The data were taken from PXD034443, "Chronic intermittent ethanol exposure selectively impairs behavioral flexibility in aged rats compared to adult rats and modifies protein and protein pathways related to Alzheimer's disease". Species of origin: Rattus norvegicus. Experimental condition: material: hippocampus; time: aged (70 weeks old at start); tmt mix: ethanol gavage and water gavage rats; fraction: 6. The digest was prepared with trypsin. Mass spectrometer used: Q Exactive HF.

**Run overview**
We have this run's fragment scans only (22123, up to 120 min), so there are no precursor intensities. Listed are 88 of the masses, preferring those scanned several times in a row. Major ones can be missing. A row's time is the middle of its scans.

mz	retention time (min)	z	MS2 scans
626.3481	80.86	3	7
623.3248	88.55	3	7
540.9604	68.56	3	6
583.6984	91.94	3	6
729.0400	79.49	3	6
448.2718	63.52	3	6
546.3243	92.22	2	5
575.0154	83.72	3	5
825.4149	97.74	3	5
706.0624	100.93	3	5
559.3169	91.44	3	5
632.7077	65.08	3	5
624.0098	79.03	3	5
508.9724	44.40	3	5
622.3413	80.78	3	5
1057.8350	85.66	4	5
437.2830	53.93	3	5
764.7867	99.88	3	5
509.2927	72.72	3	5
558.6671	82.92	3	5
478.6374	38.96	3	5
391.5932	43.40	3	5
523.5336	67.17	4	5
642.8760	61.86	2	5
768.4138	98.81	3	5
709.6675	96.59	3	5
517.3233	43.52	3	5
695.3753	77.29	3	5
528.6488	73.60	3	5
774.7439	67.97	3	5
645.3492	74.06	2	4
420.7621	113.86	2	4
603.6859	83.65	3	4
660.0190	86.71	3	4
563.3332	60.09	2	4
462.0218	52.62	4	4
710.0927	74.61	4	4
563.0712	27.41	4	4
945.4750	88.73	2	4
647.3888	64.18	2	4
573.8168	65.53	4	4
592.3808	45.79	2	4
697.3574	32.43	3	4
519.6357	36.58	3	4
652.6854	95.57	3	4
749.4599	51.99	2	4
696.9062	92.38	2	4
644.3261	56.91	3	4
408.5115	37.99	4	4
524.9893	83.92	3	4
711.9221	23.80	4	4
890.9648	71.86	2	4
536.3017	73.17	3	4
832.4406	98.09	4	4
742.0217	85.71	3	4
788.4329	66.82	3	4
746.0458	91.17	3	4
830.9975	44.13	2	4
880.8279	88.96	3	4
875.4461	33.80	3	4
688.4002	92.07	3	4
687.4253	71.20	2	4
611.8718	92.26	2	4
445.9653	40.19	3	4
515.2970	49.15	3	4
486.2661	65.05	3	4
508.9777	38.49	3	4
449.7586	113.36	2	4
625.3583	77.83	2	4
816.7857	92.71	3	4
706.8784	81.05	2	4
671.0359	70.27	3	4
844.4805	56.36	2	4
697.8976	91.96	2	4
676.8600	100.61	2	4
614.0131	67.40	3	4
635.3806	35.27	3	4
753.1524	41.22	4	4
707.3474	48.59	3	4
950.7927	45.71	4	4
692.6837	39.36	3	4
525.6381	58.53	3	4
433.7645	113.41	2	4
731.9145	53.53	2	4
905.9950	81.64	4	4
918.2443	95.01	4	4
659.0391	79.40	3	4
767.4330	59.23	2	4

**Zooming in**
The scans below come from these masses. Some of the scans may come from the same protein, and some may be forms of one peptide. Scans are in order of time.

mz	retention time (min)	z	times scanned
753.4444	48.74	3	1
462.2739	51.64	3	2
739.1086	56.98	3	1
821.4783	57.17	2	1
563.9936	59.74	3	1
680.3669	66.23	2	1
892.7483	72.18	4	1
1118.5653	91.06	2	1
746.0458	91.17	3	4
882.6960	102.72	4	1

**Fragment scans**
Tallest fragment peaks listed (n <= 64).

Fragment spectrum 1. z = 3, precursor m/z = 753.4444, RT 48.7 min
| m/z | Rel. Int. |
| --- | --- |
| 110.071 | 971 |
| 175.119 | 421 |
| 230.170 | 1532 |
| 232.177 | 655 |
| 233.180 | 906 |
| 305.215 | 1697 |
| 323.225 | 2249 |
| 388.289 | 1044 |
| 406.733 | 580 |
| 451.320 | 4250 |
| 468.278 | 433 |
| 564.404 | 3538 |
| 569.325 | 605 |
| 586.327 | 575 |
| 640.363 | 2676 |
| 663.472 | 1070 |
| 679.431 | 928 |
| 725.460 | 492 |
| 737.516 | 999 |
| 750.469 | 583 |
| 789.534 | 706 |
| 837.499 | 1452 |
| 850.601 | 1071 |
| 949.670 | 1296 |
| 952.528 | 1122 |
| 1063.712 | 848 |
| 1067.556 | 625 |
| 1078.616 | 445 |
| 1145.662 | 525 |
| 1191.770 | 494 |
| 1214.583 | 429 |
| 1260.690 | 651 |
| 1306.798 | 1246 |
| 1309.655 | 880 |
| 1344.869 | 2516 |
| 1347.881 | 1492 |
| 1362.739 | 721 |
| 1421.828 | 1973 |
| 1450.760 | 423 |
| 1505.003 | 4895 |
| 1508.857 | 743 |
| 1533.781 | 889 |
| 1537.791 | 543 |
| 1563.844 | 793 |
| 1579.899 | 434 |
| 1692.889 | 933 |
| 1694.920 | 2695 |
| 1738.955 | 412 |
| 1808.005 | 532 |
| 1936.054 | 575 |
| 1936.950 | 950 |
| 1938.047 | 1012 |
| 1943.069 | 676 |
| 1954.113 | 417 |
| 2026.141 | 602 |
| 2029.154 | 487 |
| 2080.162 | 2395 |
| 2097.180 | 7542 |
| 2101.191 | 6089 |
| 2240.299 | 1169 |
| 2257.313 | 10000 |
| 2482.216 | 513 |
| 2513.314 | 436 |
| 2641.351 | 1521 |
Peptide: [TMTpro]-K[TMTpro]LVNQDDSADLK[TMTpro] [99%]
Assigned peaks: 451.320: y1, 564.404: y2, 679.431: y3, 750.469: y4, 837.499: y5, 952.528: y6, 1067.556: y7, 1309.655: y9, 737.516: b1, 850.601: b2, 949.670: b3, 1063.712: b4, 1191.770: b5, 1306.798: b6, 1421.828: b7, 1508.857: b8, 1579.899: b9, 1694.920: b10, 1808.005: b11, 305.215: tag ion

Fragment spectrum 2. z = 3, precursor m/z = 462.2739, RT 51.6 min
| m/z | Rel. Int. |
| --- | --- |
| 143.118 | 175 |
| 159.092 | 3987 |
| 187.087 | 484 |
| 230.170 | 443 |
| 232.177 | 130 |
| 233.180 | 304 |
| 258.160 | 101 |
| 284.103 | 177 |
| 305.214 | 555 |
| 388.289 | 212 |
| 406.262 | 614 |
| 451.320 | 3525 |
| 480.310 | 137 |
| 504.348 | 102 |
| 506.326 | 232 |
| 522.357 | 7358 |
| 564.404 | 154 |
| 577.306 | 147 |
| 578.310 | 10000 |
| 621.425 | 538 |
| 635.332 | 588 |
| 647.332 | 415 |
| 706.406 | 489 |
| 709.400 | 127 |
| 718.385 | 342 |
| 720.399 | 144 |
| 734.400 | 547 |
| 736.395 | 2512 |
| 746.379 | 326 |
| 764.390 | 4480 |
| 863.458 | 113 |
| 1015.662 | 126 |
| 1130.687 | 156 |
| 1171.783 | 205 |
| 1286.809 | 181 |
Peptide: [TMTpro]-TGDWVAK[TMTpro] [95%]
Assigned peaks: 451.320: y1, 522.357: y2, 621.425: y3, 406.262: b1, 578.310: b3, 764.390: b4, 863.458: b5, 504.348: y2-H2O, 746.379: b4-H2O, 736.395: a4, 159.092: imm W, 305.214: tag ion

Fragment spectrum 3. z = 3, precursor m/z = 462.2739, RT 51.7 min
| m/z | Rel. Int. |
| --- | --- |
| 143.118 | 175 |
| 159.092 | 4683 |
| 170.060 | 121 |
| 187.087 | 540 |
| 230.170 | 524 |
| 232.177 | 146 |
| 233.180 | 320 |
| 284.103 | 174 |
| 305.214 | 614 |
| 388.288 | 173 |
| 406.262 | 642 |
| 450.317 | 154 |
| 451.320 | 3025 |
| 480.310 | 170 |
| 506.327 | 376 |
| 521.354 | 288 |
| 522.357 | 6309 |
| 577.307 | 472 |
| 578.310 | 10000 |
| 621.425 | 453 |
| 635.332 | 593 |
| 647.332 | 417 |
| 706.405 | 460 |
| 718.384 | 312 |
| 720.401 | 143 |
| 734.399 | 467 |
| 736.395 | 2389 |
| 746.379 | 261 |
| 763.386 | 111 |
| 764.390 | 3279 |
The same precursor as scan 2 and at about the same time. Shared peaks include that scan's b1, b3, b4, y1, y2 and y3.
Peptide: [TMTpro]-TGDWVAK[TMTpro] [98%]
Assigned peaks: 451.320: y1, 522.357: y2, 621.425: y3, 406.262: b1, 578.310: b3, 764.390: b4, 746.379: b4-H2O, 736.395: a4, 159.092: imm W, 305.214: tag ion

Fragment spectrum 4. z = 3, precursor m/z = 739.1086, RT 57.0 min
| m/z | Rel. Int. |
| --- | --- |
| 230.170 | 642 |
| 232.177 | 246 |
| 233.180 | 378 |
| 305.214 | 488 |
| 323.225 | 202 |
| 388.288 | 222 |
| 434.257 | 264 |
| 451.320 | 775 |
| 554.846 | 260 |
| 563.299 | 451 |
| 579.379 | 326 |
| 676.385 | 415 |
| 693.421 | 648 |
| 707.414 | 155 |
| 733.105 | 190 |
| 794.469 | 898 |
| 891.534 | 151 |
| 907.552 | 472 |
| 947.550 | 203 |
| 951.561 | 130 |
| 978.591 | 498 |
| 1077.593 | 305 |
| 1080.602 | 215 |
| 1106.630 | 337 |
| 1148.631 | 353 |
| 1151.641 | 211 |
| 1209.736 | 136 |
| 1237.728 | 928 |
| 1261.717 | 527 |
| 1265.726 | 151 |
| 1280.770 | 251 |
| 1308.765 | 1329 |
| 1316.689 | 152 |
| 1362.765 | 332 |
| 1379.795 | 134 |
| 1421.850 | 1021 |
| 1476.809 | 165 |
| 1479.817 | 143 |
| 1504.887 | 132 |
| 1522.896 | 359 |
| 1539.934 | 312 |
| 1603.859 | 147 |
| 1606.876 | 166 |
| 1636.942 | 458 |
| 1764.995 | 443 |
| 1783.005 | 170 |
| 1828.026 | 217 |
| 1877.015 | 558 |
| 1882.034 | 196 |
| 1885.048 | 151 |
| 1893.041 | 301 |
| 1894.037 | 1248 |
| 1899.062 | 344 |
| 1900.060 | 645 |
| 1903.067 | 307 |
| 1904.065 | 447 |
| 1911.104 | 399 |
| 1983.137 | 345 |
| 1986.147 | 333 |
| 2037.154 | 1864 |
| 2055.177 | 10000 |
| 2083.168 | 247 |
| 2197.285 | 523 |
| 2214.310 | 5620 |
Peptide: [TMTpro]-EEIK[TMTpro]EALTNQK[TMTpro] [99%]
Assigned peaks: 451.320: y1, 579.379: y2, 693.421: y3, 794.469: y4, 907.552: y5, 978.591: y6, 1539.934: y8, 891.534: y10^2+, 434.257: b1, 563.299: b2, 676.385: b3, 554.846: b4^2+, 1237.728: b5, 1308.765: b6, 1421.850: b7, 1522.896: b8, 1636.942: b9, 1764.995: b10, 1504.887: b8-H2O, 1209.736: a5, 1280.770: a6, 733.105: p-H2O^3+, 305.214: tag ion

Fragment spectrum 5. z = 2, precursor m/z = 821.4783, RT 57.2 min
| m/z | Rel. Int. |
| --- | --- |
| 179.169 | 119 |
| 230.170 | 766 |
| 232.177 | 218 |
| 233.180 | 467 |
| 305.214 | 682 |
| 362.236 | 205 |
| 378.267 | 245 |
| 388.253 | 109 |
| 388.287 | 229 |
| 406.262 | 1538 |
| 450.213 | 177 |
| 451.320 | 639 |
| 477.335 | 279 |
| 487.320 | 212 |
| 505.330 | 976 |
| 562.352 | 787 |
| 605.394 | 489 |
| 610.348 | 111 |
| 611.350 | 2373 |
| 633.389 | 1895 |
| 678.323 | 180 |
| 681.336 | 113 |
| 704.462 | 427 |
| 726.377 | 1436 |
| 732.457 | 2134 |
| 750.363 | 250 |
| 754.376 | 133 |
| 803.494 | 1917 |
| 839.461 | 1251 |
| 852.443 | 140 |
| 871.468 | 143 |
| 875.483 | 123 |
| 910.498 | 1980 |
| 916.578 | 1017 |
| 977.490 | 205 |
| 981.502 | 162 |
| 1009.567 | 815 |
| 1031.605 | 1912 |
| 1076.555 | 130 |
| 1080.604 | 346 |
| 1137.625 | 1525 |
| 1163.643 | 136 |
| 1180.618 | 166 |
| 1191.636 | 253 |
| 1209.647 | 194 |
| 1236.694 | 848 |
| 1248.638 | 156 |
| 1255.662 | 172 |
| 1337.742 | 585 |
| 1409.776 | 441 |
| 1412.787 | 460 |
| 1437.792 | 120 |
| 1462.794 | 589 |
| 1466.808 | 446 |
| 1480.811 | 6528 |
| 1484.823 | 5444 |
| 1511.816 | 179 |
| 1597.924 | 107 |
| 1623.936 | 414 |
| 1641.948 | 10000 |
Peptide: [TMTpro]-TVGAVALDC[Carbamidomethyl]K[TMTpro] [99%]
Assigned peaks: 451.320: y1, 611.350: y2, 726.377: y3, 839.461: y4, 910.498: y5, 1009.567: y6, 1080.604: y7, 1137.625: y8, 1236.694: y9, 406.262: b1, 505.330: b2, 562.352: b3, 633.389: b4, 732.457: b5, 803.494: b6, 916.578: b7, 1031.605: b8, 1191.636: b9, 487.320: b2-H2O, 378.267: a1, 477.335: a2, 605.394: a4, 704.462: a5, 1163.643: a9, 1641.948: p, 305.214: tag ion

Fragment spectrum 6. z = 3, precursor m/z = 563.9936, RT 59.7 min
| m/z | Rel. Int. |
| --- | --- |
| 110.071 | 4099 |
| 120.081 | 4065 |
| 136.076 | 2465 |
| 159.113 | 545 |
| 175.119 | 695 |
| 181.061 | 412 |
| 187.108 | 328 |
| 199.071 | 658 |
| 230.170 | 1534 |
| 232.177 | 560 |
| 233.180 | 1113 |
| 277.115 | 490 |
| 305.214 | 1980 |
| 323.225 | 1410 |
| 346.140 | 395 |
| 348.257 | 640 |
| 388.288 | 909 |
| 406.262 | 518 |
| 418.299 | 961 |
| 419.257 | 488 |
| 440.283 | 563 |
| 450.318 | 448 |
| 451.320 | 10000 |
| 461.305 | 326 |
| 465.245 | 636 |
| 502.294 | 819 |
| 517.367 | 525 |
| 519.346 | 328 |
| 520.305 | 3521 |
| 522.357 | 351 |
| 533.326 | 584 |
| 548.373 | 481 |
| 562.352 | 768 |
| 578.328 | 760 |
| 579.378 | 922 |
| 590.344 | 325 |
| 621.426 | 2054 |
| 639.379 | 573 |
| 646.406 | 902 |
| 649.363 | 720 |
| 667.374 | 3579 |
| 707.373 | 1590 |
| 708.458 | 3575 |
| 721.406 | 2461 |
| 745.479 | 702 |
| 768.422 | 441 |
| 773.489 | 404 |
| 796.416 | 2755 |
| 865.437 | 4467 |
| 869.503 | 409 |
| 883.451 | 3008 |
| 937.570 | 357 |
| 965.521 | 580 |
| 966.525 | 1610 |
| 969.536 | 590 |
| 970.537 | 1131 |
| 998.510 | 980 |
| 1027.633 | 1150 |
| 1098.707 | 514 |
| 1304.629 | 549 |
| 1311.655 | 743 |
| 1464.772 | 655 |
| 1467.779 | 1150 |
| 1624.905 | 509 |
Peptide: [TMTpro]-GGTFESVSGIK[TMTpro] [99%]
Assigned peaks: 451.320: y1, 621.426: y3, 708.458: y4, 419.257: b2, 520.305: b3, 667.374: b4, 796.416: b5, 883.451: b6, 502.294: b3-H2O, 649.363: b4-H2O, 865.437: b6-H2O, 639.379: a4, 768.422: a5, 159.113: int SV-CO, 187.108: int SV, 120.081: imm F, 305.214: tag ion

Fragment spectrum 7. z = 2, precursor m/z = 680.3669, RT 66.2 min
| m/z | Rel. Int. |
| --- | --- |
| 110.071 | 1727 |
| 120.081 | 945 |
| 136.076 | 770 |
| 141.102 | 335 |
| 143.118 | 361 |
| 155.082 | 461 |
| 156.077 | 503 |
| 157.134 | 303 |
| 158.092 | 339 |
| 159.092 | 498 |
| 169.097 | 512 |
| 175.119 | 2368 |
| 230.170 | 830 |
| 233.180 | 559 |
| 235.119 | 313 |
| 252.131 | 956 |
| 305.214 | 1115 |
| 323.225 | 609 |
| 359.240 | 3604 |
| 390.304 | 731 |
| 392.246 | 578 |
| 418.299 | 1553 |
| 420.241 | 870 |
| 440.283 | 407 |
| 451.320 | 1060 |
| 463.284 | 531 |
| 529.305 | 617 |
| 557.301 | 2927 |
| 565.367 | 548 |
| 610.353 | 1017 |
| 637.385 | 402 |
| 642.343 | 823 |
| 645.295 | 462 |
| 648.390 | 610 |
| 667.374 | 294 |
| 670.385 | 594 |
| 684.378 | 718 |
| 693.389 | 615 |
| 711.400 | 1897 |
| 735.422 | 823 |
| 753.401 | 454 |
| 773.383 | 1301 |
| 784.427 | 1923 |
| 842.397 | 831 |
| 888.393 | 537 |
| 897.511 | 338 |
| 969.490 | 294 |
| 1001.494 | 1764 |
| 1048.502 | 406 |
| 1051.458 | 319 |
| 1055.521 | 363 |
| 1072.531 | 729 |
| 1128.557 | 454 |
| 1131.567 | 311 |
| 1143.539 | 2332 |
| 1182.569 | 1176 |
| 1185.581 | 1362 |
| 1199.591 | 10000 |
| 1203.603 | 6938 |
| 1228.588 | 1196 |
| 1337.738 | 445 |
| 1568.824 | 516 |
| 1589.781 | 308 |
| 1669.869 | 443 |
Peptide: [TMTpro]-SYSMLDAIR [99%]
Assigned peaks: 175.119: y1, 359.240: y3, 392.246: b1, 642.343: b3, 773.383: b4, 1001.494: b6, 1072.531: b7, 158.092: y1-NH3, 136.076: imm Y, 305.214: tag ion

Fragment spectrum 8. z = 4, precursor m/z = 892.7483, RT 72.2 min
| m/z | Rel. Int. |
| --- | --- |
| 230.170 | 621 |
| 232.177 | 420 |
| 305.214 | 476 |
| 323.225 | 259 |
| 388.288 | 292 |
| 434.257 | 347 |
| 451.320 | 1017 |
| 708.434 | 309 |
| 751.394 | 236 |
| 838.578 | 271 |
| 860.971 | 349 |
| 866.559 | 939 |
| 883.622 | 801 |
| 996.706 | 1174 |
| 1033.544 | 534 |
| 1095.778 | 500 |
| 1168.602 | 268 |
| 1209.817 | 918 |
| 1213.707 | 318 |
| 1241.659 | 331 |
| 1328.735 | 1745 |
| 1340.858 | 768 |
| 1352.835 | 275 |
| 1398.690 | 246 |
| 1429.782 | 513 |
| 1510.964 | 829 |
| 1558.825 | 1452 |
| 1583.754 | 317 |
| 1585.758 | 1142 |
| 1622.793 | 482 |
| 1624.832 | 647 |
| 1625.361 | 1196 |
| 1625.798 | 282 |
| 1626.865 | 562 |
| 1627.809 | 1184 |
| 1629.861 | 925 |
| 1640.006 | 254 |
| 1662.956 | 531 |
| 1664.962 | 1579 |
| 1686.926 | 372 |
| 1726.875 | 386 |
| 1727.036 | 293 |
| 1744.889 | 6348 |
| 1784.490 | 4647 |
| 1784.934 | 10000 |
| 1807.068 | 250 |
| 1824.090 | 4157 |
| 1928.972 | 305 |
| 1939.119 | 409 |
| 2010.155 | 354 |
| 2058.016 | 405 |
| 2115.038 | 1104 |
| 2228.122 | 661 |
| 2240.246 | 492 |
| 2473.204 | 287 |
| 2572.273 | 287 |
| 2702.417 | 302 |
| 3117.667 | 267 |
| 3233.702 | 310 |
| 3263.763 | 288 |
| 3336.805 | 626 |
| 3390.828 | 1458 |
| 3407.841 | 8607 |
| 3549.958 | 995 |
Peptide: [TMTpro]-EK[TMTpro]PSYDTEADPSEGLMNVLK[TMTpro]K[TMTpro] [99%]
Assigned peaks: 451.320: y1, 883.622: y2, 996.706: y3, 1095.778: y4, 1209.817: y5, 1340.858: y6, 1510.964: y8, 1640.006: y9, 1727.036: y10, 1824.090: y11, 1939.119: y12, 2010.155: y13, 2240.246: y15, 2702.417: y19, 434.257: b1, 866.559: b2, 1213.707: b5, 1328.735: b6, 1429.782: b7, 1558.825: b8, 1629.861: b9, 1744.889: b10, 1928.972: b12, 2058.016: b13, 2115.038: b14, 2228.122: b15, 2473.204: b17, 2572.273: b18, 3117.667: b20, 1807.068: y11-NH3, 1726.875: b10-H2O, 1784.490: p^2+, 305.214: tag ion

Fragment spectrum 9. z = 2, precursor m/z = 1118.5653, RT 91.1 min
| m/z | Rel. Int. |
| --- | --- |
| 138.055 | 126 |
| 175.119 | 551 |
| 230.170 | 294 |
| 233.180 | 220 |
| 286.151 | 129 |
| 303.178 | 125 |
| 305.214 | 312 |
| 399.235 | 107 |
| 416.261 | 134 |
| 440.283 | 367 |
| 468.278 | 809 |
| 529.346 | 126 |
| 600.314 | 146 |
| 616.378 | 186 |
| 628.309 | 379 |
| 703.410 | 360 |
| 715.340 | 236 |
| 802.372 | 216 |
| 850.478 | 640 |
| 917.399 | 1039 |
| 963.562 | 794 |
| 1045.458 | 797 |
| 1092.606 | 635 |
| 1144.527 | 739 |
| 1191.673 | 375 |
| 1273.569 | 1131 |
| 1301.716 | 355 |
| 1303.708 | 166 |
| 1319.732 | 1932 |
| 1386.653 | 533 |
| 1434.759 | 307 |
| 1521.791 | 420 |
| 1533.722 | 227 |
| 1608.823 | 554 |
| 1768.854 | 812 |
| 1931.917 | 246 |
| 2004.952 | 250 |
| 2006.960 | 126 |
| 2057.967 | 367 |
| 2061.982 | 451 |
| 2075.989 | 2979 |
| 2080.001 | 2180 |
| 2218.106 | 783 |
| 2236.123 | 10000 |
Peptide: [TMTpro]-YC[Carbamidomethyl]SSDQVEIFSSLLQR [99%]
Assigned peaks: 175.119: y1, 303.178: y2, 416.261: y3, 529.346: y4, 616.378: y5, 703.410: y6, 850.478: y7, 963.562: y8, 1092.606: y9, 1191.673: y10, 1319.732: y11, 1434.759: y12, 1521.791: y13, 1608.823: y14, 1768.854: y15, 468.278: b1, 628.309: b2, 715.340: b3, 802.372: b4, 917.399: b5, 1045.458: b6, 1144.527: b7, 1273.569: b8, 1386.653: b9, 1533.722: b10, 286.151: y2-NH3, 399.235: y3-NH3, 1301.716: y11-H2O, 440.283: a1, 600.314: a2, 2236.123: p, 305.214: tag ion

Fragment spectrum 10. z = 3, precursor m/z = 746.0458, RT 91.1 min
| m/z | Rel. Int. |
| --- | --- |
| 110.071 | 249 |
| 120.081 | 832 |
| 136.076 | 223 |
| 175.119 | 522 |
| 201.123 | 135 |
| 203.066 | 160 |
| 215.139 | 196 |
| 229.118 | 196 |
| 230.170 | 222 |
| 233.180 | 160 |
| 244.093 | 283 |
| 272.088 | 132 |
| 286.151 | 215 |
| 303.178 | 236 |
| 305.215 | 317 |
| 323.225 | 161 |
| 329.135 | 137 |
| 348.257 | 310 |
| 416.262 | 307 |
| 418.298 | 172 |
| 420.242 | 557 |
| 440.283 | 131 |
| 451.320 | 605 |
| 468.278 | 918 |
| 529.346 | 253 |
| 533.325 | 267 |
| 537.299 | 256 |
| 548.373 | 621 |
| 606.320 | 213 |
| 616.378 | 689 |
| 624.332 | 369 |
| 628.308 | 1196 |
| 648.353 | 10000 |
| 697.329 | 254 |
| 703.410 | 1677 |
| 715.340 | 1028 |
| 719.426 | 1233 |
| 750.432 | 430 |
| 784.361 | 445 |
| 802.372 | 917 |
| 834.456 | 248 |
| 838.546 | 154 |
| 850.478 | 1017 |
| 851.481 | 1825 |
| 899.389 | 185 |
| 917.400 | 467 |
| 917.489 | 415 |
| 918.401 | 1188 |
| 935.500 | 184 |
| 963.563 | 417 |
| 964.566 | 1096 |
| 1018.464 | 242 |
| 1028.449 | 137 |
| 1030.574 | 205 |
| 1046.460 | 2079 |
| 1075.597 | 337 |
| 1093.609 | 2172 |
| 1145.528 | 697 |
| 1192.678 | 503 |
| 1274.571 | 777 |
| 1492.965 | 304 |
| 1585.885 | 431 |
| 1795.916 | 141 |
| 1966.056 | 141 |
The same neutral mass as scan 9, in a different charge state and at about the same time. The peaks in common include that scan's y1, y2, y3, y4, y5, y6, y7 and y8.
Peptide: [TMTpro]-YC[Carbamidomethyl]SSDQVEIFSSLLQR [99%]
Assigned peaks: 175.119: y1, 303.178: y2, 416.262: y3, 529.346: y4, 616.378: y5, 703.410: y6, 850.478: y7, 963.563: y8, 468.278: b1, 628.308: b2, 715.340: b3, 802.372: b4, 917.400: b5, 286.151: y2-NH3, 697.329: b3-H2O, 784.361: b4-H2O, 899.389: b5-H2O, 440.283: a1, 120.081: imm F, 136.076: imm Y, 305.215: tag ion

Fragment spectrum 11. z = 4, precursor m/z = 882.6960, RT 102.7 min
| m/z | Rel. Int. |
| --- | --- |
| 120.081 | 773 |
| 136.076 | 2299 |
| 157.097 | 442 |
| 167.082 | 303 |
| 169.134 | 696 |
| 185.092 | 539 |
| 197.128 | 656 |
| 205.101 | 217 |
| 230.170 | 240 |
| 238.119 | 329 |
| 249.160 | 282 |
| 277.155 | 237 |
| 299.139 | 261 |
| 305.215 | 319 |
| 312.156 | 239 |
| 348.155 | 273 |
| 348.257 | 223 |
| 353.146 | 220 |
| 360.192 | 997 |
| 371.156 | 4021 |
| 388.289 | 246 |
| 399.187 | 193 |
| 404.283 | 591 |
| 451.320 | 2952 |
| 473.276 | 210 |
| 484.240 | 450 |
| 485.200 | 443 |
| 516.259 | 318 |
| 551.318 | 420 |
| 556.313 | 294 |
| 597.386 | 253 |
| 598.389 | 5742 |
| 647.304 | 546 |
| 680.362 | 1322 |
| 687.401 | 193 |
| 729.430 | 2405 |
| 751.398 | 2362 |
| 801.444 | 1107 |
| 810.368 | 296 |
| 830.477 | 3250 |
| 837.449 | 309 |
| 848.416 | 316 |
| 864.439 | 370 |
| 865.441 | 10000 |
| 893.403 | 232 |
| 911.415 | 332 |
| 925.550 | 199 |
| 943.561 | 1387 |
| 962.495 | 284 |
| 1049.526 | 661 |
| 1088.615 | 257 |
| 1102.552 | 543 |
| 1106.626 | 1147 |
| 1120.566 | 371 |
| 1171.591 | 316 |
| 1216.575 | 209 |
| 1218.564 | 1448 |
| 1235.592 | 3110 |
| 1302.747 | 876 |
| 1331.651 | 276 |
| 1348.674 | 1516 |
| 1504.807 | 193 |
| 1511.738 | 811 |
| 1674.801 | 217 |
Peptide: [TMTpro]-VM[Oxidation]EANPSADLYYTTFSDPVYLTMFK[TMTpro] [99%]
Assigned peaks: 451.320: y1, 598.389: y2, 729.430: y3, 830.477: y4, 943.561: y5, 1106.626: y6, 1302.747: y8, 1504.807: y10, 404.283: b1, 551.318: b2, 680.362: b3, 751.398: b4, 865.441: b5, 962.495: b6, 1049.526: b7, 1120.566: b8, 1235.592: b9, 1348.674: b10, 1511.738: b11, 1674.801: b12, 925.550: y5-H2O, 1088.615: y6-H2O, 687.401: b4-CH4SO, 801.444: b5-CH4SO, 848.416: b5-NH3, 1102.552: b8-H2O, 1171.591: b9-CH4SO, 1218.564: b9-NH3, 1331.651: b10-NH3, 837.449: a5, 157.097: int PS-CO, 167.082: int PS-H2O, 169.134: int PV-CO, 185.092: int PS, 197.128: int PV, 249.160: int LY-CO, 277.155: int LY, 312.156: int DPV, 360.192: int PVY, 371.156: int PSAD, 399.187: int SDPV, 473.276: int PVYL, 484.240: int PSADL, 647.304: int PSADLY, 120.081: imm F, 136.076: imm Y, 305.215: tag ion

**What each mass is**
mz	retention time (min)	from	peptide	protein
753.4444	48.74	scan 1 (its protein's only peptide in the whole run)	[TMTpro]-K[TMTpro]LVNQDDSADLK[TMTpro]	Mtcl1 (rests on one peptide)
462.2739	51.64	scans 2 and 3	[TMTpro]-TGDWVAK[TMTpro]	Asrgl1
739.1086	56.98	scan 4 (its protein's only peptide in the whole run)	[TMTpro]-EEIK[TMTpro]EALTNQK[TMTpro]	Mark4 (rests on one peptide)
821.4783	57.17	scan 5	[TMTpro]-TVGAVALDC[Carbamidomethyl]K[TMTpro]	Asrgl1
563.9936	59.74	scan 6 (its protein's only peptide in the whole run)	[TMTpro]-GGTFESVSGIK[TMTpro]	Gprasp1 (rests on one peptide)
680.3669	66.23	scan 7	[TMTpro]-SYSMLDAIR	Gda
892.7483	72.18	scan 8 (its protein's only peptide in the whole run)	[TMTpro]-EK[TMTpro]PSYDTEADPSEGLMNVLK[TMTpro]K[TMTpro]	Cacybp (rests on one peptide)
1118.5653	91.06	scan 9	[TMTpro]-YC[Carbamidomethyl]SSDQVEIFSSLLQR	Pi4ka
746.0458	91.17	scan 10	[TMTpro]-YC[Carbamidomethyl]SSDQVEIFSSLLQR	Pi4ka
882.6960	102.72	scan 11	[TMTpro]-VM[Oxidation]EANPSADLYYTTFSDPVYLTMFK[TMTpro]	Pi4ka

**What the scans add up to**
- Scans 2, 3 and 5: 2 peptides of Isoaspartyl peptidase/L-asparaginase (Asrgl1, Q8VI04). These scans cover residues 191-200 and 294-300 of its 333 residues.
- Scans 9, 10 and 11: 2 peptides of Phosphatidylinositol 4-kinase alpha (Pi4ka, O08662). These scans cover residues 349-373 and 1305-1320 of its 2096 residues.